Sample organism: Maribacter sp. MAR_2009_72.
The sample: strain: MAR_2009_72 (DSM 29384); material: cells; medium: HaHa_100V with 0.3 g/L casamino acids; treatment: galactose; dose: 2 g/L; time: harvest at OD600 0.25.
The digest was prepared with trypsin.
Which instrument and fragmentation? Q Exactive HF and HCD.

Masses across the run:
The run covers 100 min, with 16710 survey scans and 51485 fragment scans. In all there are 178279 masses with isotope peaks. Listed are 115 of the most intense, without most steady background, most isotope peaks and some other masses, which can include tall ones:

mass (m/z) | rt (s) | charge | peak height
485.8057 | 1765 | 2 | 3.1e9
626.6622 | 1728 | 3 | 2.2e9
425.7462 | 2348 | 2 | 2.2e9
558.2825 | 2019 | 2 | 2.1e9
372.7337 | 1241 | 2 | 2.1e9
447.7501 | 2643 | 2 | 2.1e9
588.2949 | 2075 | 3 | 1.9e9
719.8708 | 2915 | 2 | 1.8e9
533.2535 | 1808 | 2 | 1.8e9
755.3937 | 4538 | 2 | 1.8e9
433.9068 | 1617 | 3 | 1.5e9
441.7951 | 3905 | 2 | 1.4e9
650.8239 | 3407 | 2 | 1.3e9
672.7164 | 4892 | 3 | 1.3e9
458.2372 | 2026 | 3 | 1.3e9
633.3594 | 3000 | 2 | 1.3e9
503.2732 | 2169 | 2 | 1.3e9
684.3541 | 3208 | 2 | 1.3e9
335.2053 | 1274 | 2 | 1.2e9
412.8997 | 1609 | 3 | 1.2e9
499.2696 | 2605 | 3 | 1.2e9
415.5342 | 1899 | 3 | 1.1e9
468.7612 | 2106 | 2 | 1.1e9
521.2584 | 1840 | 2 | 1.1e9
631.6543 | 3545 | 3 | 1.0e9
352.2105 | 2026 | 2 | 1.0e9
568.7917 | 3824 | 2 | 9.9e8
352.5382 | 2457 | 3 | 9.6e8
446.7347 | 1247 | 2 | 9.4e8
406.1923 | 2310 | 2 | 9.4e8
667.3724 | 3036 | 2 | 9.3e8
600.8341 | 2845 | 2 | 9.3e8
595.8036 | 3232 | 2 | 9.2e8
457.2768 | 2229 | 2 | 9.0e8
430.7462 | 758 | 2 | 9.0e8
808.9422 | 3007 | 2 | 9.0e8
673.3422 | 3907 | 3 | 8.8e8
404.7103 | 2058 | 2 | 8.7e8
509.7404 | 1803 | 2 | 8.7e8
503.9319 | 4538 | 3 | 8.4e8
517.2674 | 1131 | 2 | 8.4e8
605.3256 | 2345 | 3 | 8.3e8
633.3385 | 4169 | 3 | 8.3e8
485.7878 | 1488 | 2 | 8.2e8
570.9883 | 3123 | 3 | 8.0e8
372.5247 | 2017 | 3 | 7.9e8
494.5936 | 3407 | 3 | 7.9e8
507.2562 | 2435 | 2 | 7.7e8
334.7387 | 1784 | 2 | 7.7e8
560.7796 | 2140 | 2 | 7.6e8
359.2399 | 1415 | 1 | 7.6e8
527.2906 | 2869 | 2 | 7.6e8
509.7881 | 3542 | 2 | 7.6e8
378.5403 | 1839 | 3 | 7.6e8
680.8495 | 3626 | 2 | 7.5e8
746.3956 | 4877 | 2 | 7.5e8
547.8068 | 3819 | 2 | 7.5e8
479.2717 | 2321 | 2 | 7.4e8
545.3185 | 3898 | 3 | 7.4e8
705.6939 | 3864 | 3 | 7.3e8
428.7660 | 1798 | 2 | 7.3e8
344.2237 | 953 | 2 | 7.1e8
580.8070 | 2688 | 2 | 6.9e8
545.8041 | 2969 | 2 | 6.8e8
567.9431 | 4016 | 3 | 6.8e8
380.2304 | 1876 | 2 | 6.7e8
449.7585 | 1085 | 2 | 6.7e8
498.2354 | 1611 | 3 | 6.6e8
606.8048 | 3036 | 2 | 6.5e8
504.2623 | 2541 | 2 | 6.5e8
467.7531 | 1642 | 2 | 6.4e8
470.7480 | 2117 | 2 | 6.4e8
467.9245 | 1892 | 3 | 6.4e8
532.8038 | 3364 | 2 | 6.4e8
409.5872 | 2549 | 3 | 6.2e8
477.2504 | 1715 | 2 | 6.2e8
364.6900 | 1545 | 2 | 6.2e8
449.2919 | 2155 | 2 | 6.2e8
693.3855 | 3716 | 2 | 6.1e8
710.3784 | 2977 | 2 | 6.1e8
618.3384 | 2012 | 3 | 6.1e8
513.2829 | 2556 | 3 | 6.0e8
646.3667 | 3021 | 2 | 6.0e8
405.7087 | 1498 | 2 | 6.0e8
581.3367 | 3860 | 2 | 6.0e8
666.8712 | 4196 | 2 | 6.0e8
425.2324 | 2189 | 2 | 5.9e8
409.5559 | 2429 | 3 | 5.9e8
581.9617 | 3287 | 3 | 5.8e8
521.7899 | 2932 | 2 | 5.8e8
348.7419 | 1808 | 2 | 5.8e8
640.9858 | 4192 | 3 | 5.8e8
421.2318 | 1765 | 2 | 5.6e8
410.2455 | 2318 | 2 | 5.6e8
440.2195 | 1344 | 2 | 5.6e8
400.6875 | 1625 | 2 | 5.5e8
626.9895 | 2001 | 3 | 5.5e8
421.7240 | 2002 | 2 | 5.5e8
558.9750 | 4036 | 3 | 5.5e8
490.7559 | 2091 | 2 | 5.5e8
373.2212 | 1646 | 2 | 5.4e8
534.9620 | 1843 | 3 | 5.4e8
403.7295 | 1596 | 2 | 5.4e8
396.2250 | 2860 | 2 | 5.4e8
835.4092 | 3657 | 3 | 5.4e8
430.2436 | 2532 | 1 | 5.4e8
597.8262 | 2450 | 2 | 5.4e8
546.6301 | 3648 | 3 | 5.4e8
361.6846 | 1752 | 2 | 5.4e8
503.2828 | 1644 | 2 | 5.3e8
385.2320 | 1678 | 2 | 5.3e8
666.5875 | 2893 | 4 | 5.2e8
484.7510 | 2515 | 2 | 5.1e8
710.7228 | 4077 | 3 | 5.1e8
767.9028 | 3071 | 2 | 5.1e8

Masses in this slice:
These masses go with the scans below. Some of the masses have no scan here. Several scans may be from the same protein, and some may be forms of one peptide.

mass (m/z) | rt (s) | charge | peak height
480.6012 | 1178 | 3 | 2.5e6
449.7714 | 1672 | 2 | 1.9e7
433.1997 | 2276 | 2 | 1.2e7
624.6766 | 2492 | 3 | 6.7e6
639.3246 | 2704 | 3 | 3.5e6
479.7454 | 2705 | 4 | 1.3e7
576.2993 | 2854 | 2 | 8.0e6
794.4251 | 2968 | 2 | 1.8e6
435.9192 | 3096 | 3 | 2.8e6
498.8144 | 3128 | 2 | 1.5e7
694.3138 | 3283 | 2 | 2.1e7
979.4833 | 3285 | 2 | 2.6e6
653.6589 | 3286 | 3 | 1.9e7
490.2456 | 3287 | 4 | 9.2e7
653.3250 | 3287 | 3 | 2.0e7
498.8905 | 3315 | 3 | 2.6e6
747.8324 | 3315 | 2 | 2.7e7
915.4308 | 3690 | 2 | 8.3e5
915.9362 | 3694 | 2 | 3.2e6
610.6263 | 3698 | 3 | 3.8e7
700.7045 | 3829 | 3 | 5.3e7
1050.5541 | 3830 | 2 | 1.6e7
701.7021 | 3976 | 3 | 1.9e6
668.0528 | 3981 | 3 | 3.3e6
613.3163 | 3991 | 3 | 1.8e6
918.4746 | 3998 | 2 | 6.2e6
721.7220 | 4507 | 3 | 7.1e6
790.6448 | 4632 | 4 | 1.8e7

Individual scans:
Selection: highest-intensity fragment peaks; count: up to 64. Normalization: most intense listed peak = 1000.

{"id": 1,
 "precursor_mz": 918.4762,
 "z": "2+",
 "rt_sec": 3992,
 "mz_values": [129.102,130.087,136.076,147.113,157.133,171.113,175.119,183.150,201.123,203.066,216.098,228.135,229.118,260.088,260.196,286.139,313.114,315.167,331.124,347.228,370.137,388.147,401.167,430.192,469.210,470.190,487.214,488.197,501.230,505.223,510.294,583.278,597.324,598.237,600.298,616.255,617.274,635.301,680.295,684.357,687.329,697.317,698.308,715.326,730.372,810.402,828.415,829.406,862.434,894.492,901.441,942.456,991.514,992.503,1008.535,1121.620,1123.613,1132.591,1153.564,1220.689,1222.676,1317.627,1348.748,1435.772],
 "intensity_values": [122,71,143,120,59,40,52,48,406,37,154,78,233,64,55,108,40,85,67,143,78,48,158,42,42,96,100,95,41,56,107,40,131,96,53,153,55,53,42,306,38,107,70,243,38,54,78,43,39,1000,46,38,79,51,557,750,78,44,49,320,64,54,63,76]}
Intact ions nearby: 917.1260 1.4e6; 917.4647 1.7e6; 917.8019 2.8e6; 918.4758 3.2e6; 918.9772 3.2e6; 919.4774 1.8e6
Best match: DLGDSQVLNPISSYSIK (confidence 99%)
Interpreted peaks:
- y1-H2O, 129.102
- y1-NH3, 130.087
- imm Y, 136.076
- y1, 147.113
- internal-LG, 171.113
- a2, 201.123
- internal-DS, 203.066
- internal-SQ, 216.098
- internal-QV, 228.135
- b2, 229.118
- internal-GDS, 260.088
- y2, 260.196
- b3, 286.139
- internal-DSQ-H2O, 313.114
- internal-SQV, 315.167
- internal-DSQ, 331.124
- y3, 347.228
- internal-GDSQ, 388.147
- b4, 401.167
- internal-DSQV, 430.192
- b5-H2O, 470.190
- b5, 488.197
- y4, 510.294
- y5, 597.324
- b6, 616.255
- internal-PISSYS, 635.301
- y6, 684.357
- a7, 687.329
- b7-H2O, 697.317
- b7, 715.326
- b8-H2O, 810.402
- b8, 828.415
- y8, 894.492
- b9, 942.456
- y9-NH3, 991.514
- y9, 1008.535
- y10, 1121.620
- y11, 1220.689
- y12, 1348.748
- y13, 1435.772

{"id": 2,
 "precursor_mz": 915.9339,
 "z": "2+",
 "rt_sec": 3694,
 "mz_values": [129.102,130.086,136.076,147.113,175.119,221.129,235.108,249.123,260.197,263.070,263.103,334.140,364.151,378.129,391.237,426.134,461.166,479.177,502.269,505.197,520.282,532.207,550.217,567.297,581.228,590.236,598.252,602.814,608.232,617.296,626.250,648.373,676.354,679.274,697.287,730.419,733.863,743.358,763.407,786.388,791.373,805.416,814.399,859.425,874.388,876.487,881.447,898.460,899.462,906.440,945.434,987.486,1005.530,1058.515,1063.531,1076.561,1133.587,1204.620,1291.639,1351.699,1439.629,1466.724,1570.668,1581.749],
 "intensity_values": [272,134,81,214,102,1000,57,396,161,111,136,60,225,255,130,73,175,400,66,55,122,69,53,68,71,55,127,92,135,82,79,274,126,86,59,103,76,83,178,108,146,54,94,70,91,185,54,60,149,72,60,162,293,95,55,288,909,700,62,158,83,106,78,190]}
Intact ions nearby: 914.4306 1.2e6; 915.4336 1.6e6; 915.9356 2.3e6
Best match: TFDDFAGAEIDKEMLK selected as M+1 (confidence 99%)
Interpreted peaks:
- y1-H2O, 129.102
- y1-NH3, 130.086
- y1, 147.113
- a2, 221.129
- internal-FD-CO, 235.108
- b2, 249.123
- y2, 260.197
- internal-FD, 263.103
- internal-DFA, 334.140
- b3, 364.151
- internal-FDD, 378.129
- y3, 391.237
- b4-H2O, 461.166
- b4, 479.177
- y4-H2O, 502.269
- y4, 520.282
- y10^2, 567.297
- a5, 598.252
- y11^2, 602.814
- b5-H2O, 608.232
- b5, 626.250
- y5, 648.373
- y12^2, 676.354
- b6-H2O, 679.274
- b6, 697.287
- y13^2, 733.863
- y6, 763.407
- y14^2, 791.373
- y7, 876.487
- precursor-H2O^2, 906.440
- y8, 1005.530
- y9, 1076.561
- y10, 1133.587
- y11, 1204.620
- y12, 1351.699
- b13, 1439.629
- y13, 1466.724
- b14, 1570.668
- y14, 1581.749

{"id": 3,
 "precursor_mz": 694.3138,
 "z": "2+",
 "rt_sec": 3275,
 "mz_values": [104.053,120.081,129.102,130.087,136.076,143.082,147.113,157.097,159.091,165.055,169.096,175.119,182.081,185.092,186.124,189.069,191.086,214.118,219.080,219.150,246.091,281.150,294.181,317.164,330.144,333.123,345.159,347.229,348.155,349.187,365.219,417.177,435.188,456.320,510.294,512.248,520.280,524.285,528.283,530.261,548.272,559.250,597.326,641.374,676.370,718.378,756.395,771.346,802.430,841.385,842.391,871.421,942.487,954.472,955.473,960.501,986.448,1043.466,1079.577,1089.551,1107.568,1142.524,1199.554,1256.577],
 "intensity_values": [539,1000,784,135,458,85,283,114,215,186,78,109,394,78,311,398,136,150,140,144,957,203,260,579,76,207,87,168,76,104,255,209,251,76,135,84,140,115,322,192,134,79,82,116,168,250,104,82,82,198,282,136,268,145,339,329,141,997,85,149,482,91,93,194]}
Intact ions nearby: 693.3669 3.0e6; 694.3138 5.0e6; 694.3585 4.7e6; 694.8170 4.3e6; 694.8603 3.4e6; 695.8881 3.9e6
Best match: MGGVGDDDIYAFK (confidence 99%)
Interpreted peaks:
- imm M, 104.053
- imm F, 120.081
- y1-H2O, 129.102
- y1-NH3, 130.087
- imm Y, 136.076
- y1, 147.113
- internal-GV, 157.097
- b2, 189.069
- internal-GGV, 214.118
- b3, 246.091
- y2, 294.181
- a4, 317.164
- b4, 345.159
- y3, 365.219
- y4, 528.283
- y6, 756.395
- y7, 871.421
- y8, 986.448
- y9, 1043.466
- y11, 1199.554
- y12, 1256.577

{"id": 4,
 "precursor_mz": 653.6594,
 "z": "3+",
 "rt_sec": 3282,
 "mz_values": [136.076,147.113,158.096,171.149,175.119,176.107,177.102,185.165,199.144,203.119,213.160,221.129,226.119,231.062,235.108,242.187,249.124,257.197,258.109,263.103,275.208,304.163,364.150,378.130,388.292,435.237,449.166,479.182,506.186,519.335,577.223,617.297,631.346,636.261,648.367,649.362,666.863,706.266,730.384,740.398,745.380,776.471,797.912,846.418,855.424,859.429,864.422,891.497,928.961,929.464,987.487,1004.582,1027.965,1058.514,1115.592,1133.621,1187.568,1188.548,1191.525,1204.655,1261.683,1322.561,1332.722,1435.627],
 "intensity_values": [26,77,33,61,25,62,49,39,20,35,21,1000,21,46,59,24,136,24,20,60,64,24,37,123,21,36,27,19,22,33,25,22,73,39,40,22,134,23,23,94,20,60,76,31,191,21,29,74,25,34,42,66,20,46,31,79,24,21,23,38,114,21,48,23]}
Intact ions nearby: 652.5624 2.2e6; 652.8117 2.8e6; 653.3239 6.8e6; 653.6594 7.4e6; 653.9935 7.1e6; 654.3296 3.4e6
Best match: TFDDFAGAEIDKEMLKK selected as M+1 (confidence 99%)
Interpreted peaks:
- y1, 147.113
- a2, 221.129
- internal-DD, 231.062
- internal-FD-CO, 235.108
- internal-LK, 242.187
- b2, 249.124
- y2-H2O, 257.197
- internal-GAE, 258.109
- internal-FD, 263.103
- y2, 275.208
- b3, 364.150
- internal-FDD, 378.130
- y3, 388.292
- internal-DDFA, 449.166
- b4, 479.182
- y4, 519.335
- y11^2, 631.346
- y12^2, 666.863
- y13^2, 740.398
- y6, 776.471
- y14^2, 797.912
- y15-H2O^2, 846.418
- y15^2, 855.424
- y7, 891.497
- y16^2, 928.961
- y16^2 M+1, 929.464
- y8, 1004.582
- y9, 1133.621
- y10, 1204.655
- y11, 1261.683
- y12, 1332.722

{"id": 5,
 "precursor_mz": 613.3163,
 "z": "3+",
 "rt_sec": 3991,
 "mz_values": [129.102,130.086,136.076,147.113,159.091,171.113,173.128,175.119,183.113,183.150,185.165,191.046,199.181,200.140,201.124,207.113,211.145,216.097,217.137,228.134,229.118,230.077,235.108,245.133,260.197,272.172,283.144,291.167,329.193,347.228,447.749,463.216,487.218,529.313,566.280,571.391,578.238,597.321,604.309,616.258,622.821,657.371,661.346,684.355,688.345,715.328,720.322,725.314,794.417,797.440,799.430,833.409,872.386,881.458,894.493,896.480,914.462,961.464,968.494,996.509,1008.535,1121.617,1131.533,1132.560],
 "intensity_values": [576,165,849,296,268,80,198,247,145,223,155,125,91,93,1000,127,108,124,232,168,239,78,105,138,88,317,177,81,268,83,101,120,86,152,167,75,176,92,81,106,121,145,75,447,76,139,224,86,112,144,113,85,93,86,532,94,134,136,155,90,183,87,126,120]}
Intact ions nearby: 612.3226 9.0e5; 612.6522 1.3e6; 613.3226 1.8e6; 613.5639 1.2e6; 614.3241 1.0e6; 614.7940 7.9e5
Best match: DLGDSQVLNPISSYSIK selected as M+2 (confidence 99%)
Interpreted peaks:
- y1-H2O, 129.102
- y1-NH3, 130.086
- imm Y, 136.076
- y1, 147.113
- a2, 201.124
- b2, 229.118
- y2, 260.197
- y3, 347.228
- y8^2, 447.749
- y5, 597.321
- b6, 616.258
- y6, 684.355
- b7, 715.328
- y7, 797.440
- y8, 894.493
- y9, 1008.535
- y10, 1121.617

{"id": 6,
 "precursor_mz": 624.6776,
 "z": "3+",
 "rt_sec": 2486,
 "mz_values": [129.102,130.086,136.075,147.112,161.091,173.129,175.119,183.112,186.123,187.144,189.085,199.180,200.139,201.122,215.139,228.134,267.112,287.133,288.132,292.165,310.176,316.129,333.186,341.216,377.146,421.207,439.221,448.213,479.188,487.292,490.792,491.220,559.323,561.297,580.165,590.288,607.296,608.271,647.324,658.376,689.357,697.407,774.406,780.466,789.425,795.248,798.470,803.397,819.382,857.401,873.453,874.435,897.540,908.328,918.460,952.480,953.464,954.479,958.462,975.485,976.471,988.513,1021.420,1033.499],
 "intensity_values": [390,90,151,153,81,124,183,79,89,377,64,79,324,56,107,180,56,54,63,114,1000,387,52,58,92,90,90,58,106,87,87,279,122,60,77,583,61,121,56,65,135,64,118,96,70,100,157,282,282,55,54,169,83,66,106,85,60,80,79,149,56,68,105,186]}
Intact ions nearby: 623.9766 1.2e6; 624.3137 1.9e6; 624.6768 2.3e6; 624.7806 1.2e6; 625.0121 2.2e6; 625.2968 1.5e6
Best match: TSGKLPLTVTANVVSNDR (confidence 99%)
Interpreted peaks:
- a2, 161.091
- y1, 175.119
- b2, 189.085
- y5-NH3^2, 287.133
- b10-H2O^2, 490.792
- y4, 491.220
- y5, 590.288
- y6, 689.357
- b8-H2O, 780.466
- b8, 798.470
- y7, 803.397
- y8-NH3, 857.401
- y8, 874.435
- b9, 897.540
- y9-NH3, 958.462
- y9, 975.485

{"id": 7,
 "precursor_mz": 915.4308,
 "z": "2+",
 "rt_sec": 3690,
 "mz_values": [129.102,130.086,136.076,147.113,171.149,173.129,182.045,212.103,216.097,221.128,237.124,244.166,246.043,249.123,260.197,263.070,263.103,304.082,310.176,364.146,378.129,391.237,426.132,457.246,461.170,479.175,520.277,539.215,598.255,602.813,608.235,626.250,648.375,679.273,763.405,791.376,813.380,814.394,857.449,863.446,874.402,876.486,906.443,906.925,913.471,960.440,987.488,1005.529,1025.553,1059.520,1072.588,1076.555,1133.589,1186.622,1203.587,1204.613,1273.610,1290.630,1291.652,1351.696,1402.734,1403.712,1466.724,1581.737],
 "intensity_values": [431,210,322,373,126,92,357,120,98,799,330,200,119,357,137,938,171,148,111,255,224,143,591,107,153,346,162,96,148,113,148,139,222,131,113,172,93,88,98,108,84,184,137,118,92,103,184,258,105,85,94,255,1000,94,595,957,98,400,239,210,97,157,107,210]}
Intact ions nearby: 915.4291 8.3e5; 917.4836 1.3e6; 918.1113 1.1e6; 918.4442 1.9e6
Best match: TFDDFAGAEIDKEMLK (confidence 99%)
Interpreted peaks:
- y1-H2O, 129.102
- y1-NH3, 130.086
- y1, 147.113
- a2, 221.128
- b2, 249.123
- y2, 260.197
- internal-FD, 263.103
- b3, 364.146
- internal-FDD, 378.129
- y3, 391.237
- b4-H2O, 461.170
- b4, 479.175
- y4, 520.277
- y11^2, 602.813
- b5-H2O, 608.235
- b5, 626.250
- y5, 648.375
- b6-H2O, 679.273
- y6, 763.405
- y14^2, 791.376
- y7, 876.486
- precursor-H2O^2, 906.443
- precursor-NH3^2, 906.925
- y8, 1005.529
- y9-NH3, 1059.520
- y9, 1076.555
- y10, 1133.589
- y11-H2O, 1186.622
- y11, 1204.613
- y12, 1351.696
- y13, 1466.724
- y14, 1581.737

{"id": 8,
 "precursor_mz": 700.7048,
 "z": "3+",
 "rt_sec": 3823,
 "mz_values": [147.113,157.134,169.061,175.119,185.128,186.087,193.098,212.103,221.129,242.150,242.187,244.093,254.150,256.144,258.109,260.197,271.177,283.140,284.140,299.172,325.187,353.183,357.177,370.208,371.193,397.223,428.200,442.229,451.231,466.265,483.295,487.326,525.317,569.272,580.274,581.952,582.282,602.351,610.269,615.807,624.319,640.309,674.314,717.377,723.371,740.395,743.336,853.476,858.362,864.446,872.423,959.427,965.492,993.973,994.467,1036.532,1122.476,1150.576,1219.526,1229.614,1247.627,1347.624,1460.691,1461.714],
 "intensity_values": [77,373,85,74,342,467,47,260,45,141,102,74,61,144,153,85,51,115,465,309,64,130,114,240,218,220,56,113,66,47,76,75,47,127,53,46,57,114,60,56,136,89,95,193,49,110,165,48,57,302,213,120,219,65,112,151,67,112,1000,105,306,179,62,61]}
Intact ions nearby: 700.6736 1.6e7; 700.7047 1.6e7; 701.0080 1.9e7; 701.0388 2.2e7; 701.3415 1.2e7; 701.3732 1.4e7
Best match: ANIAIQELPNATFDDQVLK (confidence 99%)
Interpreted peaks:
- y1, 147.113
- b2-NH3, 169.061
- b2, 186.087
- y2-H2O, 242.187
- y2, 260.197
- a3, 271.177
- internal-PNA, 283.140
- b3, 299.172
- internal-LPN, 325.187
- b4-NH3, 353.183
- b4, 370.208
- internal-IQE, 371.193
- internal-AIQE, 442.229
- b5-NH3, 466.265
- b5, 483.295
- y4, 487.326
- y5, 602.351
- y11-NH3^2, 615.807
- y11^2, 624.319
- y6, 717.377
- b7-NH3, 723.371
- b7, 740.395
- b8, 853.476
- y7, 864.446
- y8, 965.492
- y9, 1036.532
- y10, 1150.576
- y11-H2O, 1229.614
- y11, 1247.627
Probable co-eluting peptide: LAGDPWLKPYTDYEFER (3+), giving y1 175.119, b2 185.128, b3 242.150, b4 357.177, y3 451.231, y4 580.274, b6 640.309, y5 743.336, y6 858.362, y8 1122.476, y9 1219.526, y10 1347.624

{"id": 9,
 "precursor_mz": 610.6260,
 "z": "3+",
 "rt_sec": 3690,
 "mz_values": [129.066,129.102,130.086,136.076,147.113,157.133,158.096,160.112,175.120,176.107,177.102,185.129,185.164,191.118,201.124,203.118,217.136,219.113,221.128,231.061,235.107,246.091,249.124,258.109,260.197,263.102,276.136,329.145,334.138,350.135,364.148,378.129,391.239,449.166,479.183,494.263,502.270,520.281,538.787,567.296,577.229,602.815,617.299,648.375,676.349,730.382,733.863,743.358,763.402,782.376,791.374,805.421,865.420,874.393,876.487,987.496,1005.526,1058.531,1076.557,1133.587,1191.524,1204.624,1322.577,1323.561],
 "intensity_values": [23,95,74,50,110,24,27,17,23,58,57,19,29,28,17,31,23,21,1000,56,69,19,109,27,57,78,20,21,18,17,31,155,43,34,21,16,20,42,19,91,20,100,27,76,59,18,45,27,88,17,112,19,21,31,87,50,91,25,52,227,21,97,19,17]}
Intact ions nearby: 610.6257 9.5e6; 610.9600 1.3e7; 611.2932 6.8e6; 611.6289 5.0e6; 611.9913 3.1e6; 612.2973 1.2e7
The same neutral mass as scan 7, in a different charge state and at about the same time. Recurring here: that scan's y6, y7, y8, y9, y10, y11, y11^2 and y14^2.
Best match: TFDDFAGAEIDKEMLK (confidence 99%)
Interpreted peaks:
- internal-AG, 129.066
- y1-H2O, 129.102
- y1-NH3, 130.086
- y1, 147.113
- internal-FA-CO, 191.118
- internal-FA, 219.113
- a2, 221.128
- internal-DD, 231.061
- internal-FD-CO, 235.107
- b2, 249.124
- internal-GAE, 258.109
- y2, 260.197
- internal-FD, 263.102
- internal-FAG, 276.136
- internal-AGAE, 329.145
- internal-DFA, 334.138
- b3, 364.148
- internal-FDD, 378.129
- y3, 391.239
- internal-DDFA, 449.166
- y8-H2O^2, 494.263
- y4-H2O, 502.270
- y4, 520.281
- y9^2, 538.787
- y10^2, 567.296
- y11^2, 602.815
- y5, 648.375
- y12^2, 676.349
- y13^2, 733.863
- y6, 763.402
- y14-H2O^2, 782.376
- y14^2, 791.374
- y7, 876.487
- y8, 1005.526
- y9, 1076.557
- y10, 1133.587
- y11, 1204.624

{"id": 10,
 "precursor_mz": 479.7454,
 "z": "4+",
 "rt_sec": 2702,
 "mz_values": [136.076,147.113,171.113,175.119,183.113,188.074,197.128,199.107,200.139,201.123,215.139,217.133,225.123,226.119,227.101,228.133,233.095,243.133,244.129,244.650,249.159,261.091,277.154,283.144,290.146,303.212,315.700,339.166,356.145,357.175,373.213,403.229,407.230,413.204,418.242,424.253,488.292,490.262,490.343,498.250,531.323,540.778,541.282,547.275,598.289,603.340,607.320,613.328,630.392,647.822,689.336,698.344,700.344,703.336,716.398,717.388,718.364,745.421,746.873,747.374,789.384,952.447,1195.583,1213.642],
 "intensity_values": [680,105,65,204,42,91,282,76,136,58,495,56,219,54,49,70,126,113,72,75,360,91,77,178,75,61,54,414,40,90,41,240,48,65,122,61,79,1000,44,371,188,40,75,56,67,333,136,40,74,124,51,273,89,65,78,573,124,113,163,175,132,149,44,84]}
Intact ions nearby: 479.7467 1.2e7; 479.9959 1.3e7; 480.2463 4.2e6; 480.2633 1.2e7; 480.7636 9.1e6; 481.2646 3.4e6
Best match: LYFPTVDKYADDANRK (confidence 99%)
Interpreted peaks:
- imm Y, 136.076
- y1, 147.113
- y4^2, 244.650
- a2, 249.159
- b2, 277.154
- y2, 303.212
- internal-PTVD, 413.204
- y4, 488.292
- y13^3, 498.250
- y9^2, 540.778
- y14^3, 547.275
- y10^2, 598.289
- y11^2, 647.822
- y12-H2O^2, 689.336
- y12^2, 698.344
- y13^2, 746.873
- y13^2 M+1, 747.374
- y7, 789.384
- y8, 952.447

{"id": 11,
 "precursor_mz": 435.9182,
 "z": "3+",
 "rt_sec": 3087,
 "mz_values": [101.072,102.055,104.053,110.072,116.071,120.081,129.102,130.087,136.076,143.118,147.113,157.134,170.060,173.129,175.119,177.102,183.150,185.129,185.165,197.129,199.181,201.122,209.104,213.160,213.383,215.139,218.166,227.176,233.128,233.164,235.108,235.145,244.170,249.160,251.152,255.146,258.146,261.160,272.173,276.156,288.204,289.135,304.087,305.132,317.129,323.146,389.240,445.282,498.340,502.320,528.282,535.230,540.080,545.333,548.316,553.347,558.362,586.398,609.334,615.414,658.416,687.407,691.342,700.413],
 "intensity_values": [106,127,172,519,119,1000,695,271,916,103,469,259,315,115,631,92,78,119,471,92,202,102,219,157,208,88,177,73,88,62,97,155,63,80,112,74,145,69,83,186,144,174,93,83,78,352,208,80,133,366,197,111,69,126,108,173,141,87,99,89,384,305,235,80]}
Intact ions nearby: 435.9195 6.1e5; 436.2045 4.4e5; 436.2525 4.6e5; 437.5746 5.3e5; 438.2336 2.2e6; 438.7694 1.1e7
Best match: KNGLDYLILEK (confidence 95%)
Interpreted peaks:
- imm E, 102.055
- y1-H2O, 129.102
- y1-NH3, 130.087
- imm Y, 136.076
- y1, 147.113
- y2-H2O, 258.146
- a3, 272.173
- y2, 276.156
- y3, 389.240
- y4, 502.320
- b5, 528.282
- y5, 615.414
- b6, 691.342

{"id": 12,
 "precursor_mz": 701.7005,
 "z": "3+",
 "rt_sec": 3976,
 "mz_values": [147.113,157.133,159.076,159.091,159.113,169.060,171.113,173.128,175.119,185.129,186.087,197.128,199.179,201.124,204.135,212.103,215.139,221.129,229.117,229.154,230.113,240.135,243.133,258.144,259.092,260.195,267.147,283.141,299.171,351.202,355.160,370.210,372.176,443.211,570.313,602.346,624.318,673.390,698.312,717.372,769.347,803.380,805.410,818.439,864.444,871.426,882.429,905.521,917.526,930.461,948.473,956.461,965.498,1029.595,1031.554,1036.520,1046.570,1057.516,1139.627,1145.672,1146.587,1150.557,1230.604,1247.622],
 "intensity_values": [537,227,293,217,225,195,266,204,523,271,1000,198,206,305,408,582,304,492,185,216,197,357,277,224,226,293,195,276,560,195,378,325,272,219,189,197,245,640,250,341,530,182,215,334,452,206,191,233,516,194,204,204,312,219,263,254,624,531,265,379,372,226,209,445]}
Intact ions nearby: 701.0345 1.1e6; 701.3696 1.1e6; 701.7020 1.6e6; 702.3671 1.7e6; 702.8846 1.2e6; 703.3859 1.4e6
Best match: ANIAIQ[Deamidated]ELPNATFDDQVLK selected as M+2 (confidence 75%); or ANIAIQELPNATFDDQVLK selected as M+3 (confidence 15%)
A deamidated peptide is hard to tell from a heavier isotope of the unmodified one.
Interpreted peaks, taking the likeliest candidate:
- y1, 147.113
- b2-NH3, 169.060
- b2, 186.087
- y2, 260.195
- internal-PNA, 283.141
- b3, 299.171
- b4, 370.210
- internal-IQ[Deamidated]E, 372.176
- internal-AIQ[Deamidated]E, 443.211
- y5, 602.346
- y11^2, 624.318
- y6, 717.372
- y7, 864.444
- y8-NH3, 948.473
- y8, 965.498
- y9, 1036.520
- y10, 1150.557
- y11-NH3, 1230.604
- y11, 1247.622

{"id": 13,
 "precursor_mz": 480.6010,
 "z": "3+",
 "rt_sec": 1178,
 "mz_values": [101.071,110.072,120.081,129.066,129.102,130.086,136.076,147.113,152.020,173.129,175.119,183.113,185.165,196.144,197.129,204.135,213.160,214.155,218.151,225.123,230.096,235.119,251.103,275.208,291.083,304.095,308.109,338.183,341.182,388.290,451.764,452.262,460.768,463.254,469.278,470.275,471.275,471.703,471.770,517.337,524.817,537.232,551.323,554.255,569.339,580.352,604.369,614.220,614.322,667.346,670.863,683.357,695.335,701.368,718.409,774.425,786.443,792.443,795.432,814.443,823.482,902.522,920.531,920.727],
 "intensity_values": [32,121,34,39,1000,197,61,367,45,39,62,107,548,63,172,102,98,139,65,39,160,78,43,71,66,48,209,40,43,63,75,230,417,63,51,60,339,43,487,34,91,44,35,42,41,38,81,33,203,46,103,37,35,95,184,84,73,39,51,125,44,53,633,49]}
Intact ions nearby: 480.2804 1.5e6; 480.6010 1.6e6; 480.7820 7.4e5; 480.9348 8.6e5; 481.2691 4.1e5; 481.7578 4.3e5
Best match: unknown

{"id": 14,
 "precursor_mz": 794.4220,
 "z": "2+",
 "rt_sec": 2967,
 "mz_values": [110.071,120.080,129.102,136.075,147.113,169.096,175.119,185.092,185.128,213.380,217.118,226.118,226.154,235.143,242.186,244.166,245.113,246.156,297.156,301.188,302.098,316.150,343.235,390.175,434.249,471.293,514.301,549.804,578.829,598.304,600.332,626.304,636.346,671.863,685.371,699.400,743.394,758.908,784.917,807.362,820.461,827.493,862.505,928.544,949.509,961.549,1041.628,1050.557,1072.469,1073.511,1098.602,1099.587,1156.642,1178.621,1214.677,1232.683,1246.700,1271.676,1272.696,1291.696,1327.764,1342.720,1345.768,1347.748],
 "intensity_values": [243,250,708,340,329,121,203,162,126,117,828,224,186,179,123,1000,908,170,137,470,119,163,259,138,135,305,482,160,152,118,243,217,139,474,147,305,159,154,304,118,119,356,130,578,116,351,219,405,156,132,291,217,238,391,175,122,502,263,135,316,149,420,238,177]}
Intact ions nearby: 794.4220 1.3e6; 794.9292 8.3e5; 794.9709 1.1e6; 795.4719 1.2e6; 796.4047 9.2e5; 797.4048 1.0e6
Best match: APQLQTENAYLALR (confidence 90%)
Interpreted peaks:
- imm Y, 136.075
- b2, 169.096
- y1, 175.119
- b3, 297.156
- y13^2, 758.908
- y7, 820.461
- y8, 949.509
- y9, 1050.557
- y10, 1178.621
- y11, 1291.696

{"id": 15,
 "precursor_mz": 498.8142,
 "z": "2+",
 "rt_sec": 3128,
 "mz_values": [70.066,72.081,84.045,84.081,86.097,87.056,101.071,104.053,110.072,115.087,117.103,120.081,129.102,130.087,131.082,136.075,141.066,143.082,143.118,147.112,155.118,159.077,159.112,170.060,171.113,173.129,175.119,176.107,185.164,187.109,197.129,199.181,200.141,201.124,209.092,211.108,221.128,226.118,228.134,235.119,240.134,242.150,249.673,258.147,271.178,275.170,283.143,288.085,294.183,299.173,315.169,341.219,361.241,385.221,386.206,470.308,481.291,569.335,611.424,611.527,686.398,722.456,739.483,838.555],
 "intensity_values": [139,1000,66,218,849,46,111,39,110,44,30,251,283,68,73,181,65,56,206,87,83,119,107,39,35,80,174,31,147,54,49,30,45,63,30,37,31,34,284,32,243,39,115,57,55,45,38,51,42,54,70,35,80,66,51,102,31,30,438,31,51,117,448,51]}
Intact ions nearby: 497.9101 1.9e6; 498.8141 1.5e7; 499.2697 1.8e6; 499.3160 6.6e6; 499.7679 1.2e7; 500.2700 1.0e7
Best match: ASVQLPLLR (confidence 99%)
Interpreted peaks:
- imm P, 70.066
- imm V, 72.081
- imm Q-NH3, 84.045
- imm L/I, 86.097
- imm Q, 101.071
- a2, 131.082
- b2-H2O, 141.066
- b2, 159.077
- internal-SV-CO, 159.112
- y1, 175.119
- internal-SV, 187.109
- internal-VQ-CO, 200.141
- internal-VQ, 228.134
- b3-H2O, 240.134
- internal-QL, 242.150
- y4^2, 249.673
- b3, 258.147
- y2-NH3, 271.178
- internal-SVQ, 315.169
- internal-VQL, 341.219
- b4, 386.206
- y5, 611.424
- y6-NH3, 722.456
- y6, 739.483
- y7, 838.555

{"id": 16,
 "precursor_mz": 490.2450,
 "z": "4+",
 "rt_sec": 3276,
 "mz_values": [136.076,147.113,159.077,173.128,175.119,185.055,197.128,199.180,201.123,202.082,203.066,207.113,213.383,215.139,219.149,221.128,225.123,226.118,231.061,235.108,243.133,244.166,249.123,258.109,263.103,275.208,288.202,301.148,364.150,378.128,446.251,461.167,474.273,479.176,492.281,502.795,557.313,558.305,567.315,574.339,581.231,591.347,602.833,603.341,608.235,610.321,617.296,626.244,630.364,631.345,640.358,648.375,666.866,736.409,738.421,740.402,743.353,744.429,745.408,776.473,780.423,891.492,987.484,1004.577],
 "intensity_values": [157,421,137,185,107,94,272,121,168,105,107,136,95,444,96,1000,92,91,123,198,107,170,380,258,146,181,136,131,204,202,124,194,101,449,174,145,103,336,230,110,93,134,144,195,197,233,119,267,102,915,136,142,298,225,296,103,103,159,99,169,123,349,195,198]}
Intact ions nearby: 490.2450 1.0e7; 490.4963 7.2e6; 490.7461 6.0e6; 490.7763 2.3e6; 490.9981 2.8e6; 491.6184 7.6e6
Relative to scan 9, this peptide measures about 128.09 Da heavier. Shared peaks include that scan's b2, b3 and y1. Shifted by that mass, divided by the ion's charge: scan 9's y4 to 648.375 (y5 here), y5 to 776.473 (y6 here), y6 to 891.492 (y7 here), y7 to 1004.577 (y8 here), y9^2 to 602.833 (y10^2 here).
Best match: TFDDFAGAEIDKEMLKK (confidence 99%)
Interpreted peaks:
- y1, 147.113
- internal-DD-CO, 203.066
- internal-EI-CO, 215.139
- a2, 221.128
- internal-EI-H2O, 225.123
- internal-DD, 231.061
- internal-FD-CO, 235.108
- internal-EI, 243.133
- b2, 249.123
- internal-GAE, 258.109
- internal-FD, 263.103
- y2, 275.208
- b3, 364.150
- internal-FDD, 378.128
- y7^2, 446.251
- b4-H2O, 461.167
- b4, 479.176
- y8^2, 502.795
- y9-H2O^2, 558.305
- y9^2, 567.315
- y10^2, 602.833
- b5-H2O, 608.235
- b5, 626.244
- y5-H2O, 630.364
- y11^2, 631.345
- y5, 648.375
- y12^2, 666.866
- y13^2, 740.402
- y6, 776.473
- y7, 891.492
- y8, 1004.577

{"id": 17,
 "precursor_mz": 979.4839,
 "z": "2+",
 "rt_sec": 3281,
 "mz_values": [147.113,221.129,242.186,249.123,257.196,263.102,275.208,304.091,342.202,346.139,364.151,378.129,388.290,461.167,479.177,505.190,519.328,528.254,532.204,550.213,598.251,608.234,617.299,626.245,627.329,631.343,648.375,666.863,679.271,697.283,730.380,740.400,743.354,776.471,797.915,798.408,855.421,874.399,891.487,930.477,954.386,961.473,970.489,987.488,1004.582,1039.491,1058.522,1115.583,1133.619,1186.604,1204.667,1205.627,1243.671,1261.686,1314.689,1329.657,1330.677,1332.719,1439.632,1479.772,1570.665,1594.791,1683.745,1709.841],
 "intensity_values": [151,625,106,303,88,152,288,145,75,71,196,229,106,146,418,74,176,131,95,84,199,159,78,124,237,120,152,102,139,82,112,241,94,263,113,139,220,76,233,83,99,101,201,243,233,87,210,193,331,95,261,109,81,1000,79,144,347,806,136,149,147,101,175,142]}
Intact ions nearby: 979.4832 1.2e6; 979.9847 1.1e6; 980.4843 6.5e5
Same neutral mass as scan 16, at another charge and at about the same time. The peaks in common include that scan's y2, y5, y6, y7, y8, y11^2, y12^2 and y13^2.
Best match: TFDDFAGAEIDKEMLKK (confidence 99%)
Interpreted peaks:
- y1, 147.113
- a2, 221.129
- internal-LK, 242.186
- b2, 249.123
- y2-H2O, 257.196
- internal-FD, 263.102
- y2, 275.208
- b3-H2O, 346.139
- b3, 364.151
- internal-FDD, 378.129
- y3, 388.290
- b4-H2O, 461.167
- b4, 479.177
- y4, 519.328
- a5, 598.251
- b5-H2O, 608.234
- b5, 626.245
- y11^2, 631.343
- y5, 648.375
- y12^2, 666.863
- b6-H2O, 679.271
- b6, 697.283
- y13^2, 740.400
- y6, 776.471
- y14^2, 797.915
- y15^2, 855.421
- y7, 891.487
- b9, 954.386
- precursor-H2O^2, 970.489
- y8, 1004.582
- y9, 1133.619
- y10, 1204.667
- y11-H2O, 1243.671
- y11, 1261.686
- y12-H2O, 1314.689
- y12, 1332.719
- b13, 1439.632
- y13, 1479.772
- b14, 1570.665
- y14, 1594.791
- b15, 1683.745
- y15, 1709.841

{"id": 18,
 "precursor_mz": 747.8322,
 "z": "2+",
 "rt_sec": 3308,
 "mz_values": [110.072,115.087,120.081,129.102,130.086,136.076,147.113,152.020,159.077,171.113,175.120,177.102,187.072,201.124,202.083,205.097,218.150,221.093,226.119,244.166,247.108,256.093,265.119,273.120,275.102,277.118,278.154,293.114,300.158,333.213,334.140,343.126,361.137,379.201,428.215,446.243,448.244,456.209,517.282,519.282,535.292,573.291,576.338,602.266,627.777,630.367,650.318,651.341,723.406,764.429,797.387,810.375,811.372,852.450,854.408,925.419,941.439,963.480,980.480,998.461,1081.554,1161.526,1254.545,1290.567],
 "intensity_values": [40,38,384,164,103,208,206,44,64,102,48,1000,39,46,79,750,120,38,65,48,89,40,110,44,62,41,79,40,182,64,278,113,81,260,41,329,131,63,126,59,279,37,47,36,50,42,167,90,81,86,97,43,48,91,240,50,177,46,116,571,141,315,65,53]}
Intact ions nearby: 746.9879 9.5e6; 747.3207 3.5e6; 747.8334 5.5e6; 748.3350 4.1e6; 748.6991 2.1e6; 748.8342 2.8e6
Best match: GFEYGSGFDGVTMK (confidence 99%)
Interpreted peaks:
- imm F, 120.081
- y1-H2O, 129.102
- y1-NH3, 130.086
- imm Y, 136.076
- y1, 147.113
- a2, 177.102
- internal-VT, 201.124
- internal-GSG, 202.083
- b2, 205.097
- internal-YG, 221.093
- internal-EY-CO, 265.119
- internal-EY-H2O, 275.102
- internal-FE, 277.118
- y2, 278.154
- internal-EY, 293.114
- b3, 334.140
- y3, 379.201
- y5-H2O, 517.282
- y5, 535.292
- y6, 650.318
- y7, 797.387
- y8, 854.408
- y9, 941.439
- y10, 998.461
- y11, 1161.526
- y12, 1290.567
Probable co-eluting peptide: LGELTQEFSGVSVK (2+), giving b2 171.113, b3 300.158, y3 333.213, y6 576.338, y7 723.406, y8 852.450, y10 1081.554

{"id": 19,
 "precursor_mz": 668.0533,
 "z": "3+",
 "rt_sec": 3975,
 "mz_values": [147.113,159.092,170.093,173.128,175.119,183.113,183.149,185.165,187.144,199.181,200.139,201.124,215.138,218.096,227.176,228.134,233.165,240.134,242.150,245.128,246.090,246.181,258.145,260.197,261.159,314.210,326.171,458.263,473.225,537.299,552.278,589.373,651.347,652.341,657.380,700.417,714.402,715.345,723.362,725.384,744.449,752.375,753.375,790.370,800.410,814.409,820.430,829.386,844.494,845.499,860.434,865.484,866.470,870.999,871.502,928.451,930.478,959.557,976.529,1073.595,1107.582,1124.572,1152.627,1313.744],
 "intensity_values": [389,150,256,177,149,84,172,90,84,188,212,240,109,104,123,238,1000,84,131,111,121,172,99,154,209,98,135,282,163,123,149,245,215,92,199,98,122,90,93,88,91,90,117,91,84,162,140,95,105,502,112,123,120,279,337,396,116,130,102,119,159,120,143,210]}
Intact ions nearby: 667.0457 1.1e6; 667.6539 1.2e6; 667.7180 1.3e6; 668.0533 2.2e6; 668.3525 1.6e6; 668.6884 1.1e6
Best match: FISLINPEKEIQPFVVK selected as M+1 (confidence 99%)
Interpreted peaks:
- y1, 147.113
- y3^2, 173.128
- a2, 233.165
- y2, 246.181
- b2, 261.159
- internal-ISL, 314.210
- y5, 589.373
- y11^2, 657.380
- y12^2, 714.402
- internal-PEKEIQ, 725.384
- y15^2, 870.999
- y15^2 M+1, 871.502
- y8, 959.557
- y11, 1313.744

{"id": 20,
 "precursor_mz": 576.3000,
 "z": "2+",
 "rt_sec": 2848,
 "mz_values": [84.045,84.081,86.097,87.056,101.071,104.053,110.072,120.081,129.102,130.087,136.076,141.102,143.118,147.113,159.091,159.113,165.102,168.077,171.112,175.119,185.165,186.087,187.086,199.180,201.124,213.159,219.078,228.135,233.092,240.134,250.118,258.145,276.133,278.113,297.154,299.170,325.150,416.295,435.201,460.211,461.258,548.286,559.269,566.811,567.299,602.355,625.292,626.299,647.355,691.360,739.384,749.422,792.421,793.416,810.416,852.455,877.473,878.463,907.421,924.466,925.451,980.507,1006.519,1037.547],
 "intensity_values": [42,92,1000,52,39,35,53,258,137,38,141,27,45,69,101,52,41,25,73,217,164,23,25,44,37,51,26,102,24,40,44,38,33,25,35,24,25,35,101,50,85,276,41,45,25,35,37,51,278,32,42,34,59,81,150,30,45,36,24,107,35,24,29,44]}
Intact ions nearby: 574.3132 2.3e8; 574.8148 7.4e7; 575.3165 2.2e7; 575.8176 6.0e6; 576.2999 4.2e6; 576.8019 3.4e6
Best match: GGLNYVIMER (confidence 99%)
Interpreted peaks:
- imm E-H2O, 84.045
- imm L/I, 86.097
- a2, 87.056
- imm M, 104.053
- imm Y, 136.076
- internal-GL-CO, 143.118
- internal-GL, 171.112
- y1, 175.119
- internal-VI-CO, 185.165
- internal-VI, 213.159
- b3, 228.135
- internal-NY-CO, 250.118
- internal-NY, 278.113
- b4-NH3, 325.150
- y3, 435.201
- y4, 548.286
- precursor-H2O^2, 567.299
- y5, 647.355
- y6, 810.416
- y7, 924.466
- y8, 1037.547

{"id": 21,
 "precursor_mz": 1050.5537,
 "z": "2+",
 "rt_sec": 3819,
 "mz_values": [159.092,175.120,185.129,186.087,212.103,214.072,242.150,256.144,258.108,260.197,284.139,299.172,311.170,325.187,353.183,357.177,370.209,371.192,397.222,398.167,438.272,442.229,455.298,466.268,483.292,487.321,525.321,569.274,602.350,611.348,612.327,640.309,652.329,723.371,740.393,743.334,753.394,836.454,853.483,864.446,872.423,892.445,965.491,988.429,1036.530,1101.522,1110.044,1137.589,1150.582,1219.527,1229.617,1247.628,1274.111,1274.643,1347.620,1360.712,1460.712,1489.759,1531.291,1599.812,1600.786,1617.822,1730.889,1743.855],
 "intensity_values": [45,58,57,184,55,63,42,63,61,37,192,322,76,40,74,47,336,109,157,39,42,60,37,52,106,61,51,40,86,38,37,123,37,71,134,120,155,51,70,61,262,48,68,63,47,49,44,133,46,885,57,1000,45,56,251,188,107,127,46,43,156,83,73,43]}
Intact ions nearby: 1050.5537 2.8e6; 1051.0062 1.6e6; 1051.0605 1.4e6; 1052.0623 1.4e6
Same neutral mass as scan 8, at another charge and at about the same time. Recurring here: that scan's y2, y4, y5, y7, y8, y9, y10 and y11.
Best match: ANIAIQELPNATFDDQVLK (confidence 99%)
Interpreted peaks:
- internal-IA, 185.129
- b2, 186.087
- internal-PN, 212.103
- internal-IQ, 242.150
- internal-QE, 258.108
- y2, 260.197
- b3, 299.172
- internal-LPN, 325.187
- b4-NH3, 353.183
- b4, 370.209
- internal-IQE, 371.192
- internal-AIQE, 442.229
- a5, 455.298
- b5-NH3, 466.268
- b5, 483.292
- y4, 487.321
- y5, 602.350
- b6, 611.348
- b7-NH3, 723.371
- b7, 740.393
- b8-NH3, 836.454
- b8, 853.483
- y7, 864.446
- y8, 965.491
- y9, 1036.530
- y10, 1150.582
- y11-H2O, 1229.617
- y11, 1247.628
- y12, 1360.712
- y13, 1489.759
- y14-H2O, 1599.812
- y14-NH3, 1600.786
- y14, 1617.822
- y15, 1730.889

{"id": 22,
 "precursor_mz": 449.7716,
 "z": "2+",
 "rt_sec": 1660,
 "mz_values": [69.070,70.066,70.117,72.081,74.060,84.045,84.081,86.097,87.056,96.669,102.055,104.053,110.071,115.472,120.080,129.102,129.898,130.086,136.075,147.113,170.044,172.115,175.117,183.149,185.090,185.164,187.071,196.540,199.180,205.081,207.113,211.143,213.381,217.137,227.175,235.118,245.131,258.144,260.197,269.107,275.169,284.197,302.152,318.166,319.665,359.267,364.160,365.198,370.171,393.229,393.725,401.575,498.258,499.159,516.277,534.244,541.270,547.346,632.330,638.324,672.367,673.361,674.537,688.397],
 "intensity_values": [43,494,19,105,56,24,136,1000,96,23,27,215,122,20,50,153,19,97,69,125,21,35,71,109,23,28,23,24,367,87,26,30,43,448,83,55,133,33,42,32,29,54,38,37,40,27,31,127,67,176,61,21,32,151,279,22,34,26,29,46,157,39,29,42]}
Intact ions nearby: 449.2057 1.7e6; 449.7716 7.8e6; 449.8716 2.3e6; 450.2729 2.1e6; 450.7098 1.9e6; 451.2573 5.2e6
Best match: IIGVPSGQK (confidence 80%)
Interpreted peaks:
- imm P, 70.066
- imm V, 72.081
- imm Q-NH3, 84.045
- imm K-NH3, 84.081
- imm L/I, 86.097
- y1-H2O, 129.102
- y1-NH3, 130.086
- y1, 147.113
- internal-PS, 185.090
- a2, 199.180
- b2, 227.175
- y2-NH3, 258.144
- y2, 275.169
- b3, 284.197
- internal-PSGQ, 370.171
- y8^2, 393.229
- y5, 516.277
- y7, 672.367

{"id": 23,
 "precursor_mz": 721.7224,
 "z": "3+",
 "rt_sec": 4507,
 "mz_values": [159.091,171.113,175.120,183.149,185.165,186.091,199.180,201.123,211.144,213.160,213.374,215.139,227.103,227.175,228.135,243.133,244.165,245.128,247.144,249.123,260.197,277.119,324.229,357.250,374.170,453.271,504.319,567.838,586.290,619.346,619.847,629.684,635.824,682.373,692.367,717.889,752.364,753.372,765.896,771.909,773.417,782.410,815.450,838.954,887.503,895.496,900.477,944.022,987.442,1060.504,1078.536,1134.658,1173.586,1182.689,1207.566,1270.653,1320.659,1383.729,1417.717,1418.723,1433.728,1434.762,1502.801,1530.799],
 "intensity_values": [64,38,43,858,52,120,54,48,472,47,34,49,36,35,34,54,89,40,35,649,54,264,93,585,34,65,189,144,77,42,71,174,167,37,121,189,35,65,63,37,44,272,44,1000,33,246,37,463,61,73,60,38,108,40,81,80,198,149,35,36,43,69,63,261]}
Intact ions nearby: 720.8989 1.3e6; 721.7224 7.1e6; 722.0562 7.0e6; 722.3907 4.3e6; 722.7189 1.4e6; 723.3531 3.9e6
Best match: FEPILEANDDRFVIFPIK (confidence 99%)
Interpreted peaks:
- internal-PI-CO, 183.149
- internal-VI-CO, 185.165
- internal-IL-CO, 199.180
- internal-PI, 211.144
- internal-VI, 213.160
- internal-LE-CO, 215.139
- internal-EP, 227.103
- internal-IL, 227.175
- internal-LE, 243.133
- internal-FP, 245.128
- internal-FV, 247.144
- a2, 249.123
- y2, 260.197
- b2, 277.119
- internal-PIL, 324.229
- y3, 357.250
- b3, 374.170
- internal-EPIL, 453.271
- y4, 504.319
- y9^2, 567.838
- y16^3, 629.684
- y11^2, 682.373
- y12^2, 717.889
- y13^2, 782.410
- y14^2, 838.954
- y15^2, 895.496
- y16^2, 944.022
- y9, 1134.658
- y12, 1434.762

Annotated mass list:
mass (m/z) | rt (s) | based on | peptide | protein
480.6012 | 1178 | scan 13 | unknown | -
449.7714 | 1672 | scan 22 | IIGVPSGQK (uncertain) | -
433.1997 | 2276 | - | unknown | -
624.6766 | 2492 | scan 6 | TSGKLPLTVTANVVSNDR | -
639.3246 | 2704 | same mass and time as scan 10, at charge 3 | LYFPTVDKYADDANRK | -
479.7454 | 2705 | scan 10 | LYFPTVDKYADDANRK | -
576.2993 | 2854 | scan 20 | GGLNYVIMER | -
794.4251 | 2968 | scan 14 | APQLQTENAYLALR | -
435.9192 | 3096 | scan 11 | KNGLDYLILEK | -
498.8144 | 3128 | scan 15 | ASVQLPLLR | -
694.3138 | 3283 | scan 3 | MGGVGDDDIYAFK | -
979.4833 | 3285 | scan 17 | TFDDFAGAEIDKEMLKK | Sugar phosphate isomerase/epimerase (A0ABY0UW12)
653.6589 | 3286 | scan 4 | TFDDFAGAEIDKEMLKK selected as M+1 | Sugar phosphate isomerase/epimerase (A0ABY0UW12)
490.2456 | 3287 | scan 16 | TFDDFAGAEIDKEMLKK | Sugar phosphate isomerase/epimerase (A0ABY0UW12)
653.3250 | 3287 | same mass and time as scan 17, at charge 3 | TFDDFAGAEIDKEMLKK | Sugar phosphate isomerase/epimerase (A0ABY0UW12)
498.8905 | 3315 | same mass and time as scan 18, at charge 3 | GFEYGSGFDGVTMK | -
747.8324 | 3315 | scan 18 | GFEYGSGFDGVTMK | -
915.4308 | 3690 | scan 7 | TFDDFAGAEIDKEMLK | Sugar phosphate isomerase/epimerase (A0ABY0UW12)
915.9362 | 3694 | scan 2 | TFDDFAGAEIDKEMLK selected as M+1 | Sugar phosphate isomerase/epimerase (A0ABY0UW12)
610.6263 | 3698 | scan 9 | TFDDFAGAEIDKEMLK | Sugar phosphate isomerase/epimerase (A0ABY0UW12)
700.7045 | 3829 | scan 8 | ANIAIQELPNATFDDQVLK | -
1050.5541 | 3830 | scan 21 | ANIAIQELPNATFDDQVLK | -
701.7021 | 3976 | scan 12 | ANIAIQ[Deamidated]ELPNATFDDQVLK selected as M+2 (uncertain) | -
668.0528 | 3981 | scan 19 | FISLINPEKEIQPFVVK selected as M+1 | -
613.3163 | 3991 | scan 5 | DLGDSQVLNPISSYSIK selected as M+2 | -
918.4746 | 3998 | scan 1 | DLGDSQVLNPISSYSIK | -
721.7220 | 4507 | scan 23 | FEPILEANDDRFVIFPIK | -
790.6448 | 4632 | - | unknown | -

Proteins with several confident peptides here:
- Scans 2, 4, 7, 9, 16 and 17: 2 peptides of Sugar phosphate isomerase/epimerase (SAMN05192545_3201, A0ABY0UW12, Maribacter dokdonensis). These scans cover residues 330-346 of its 350 residues.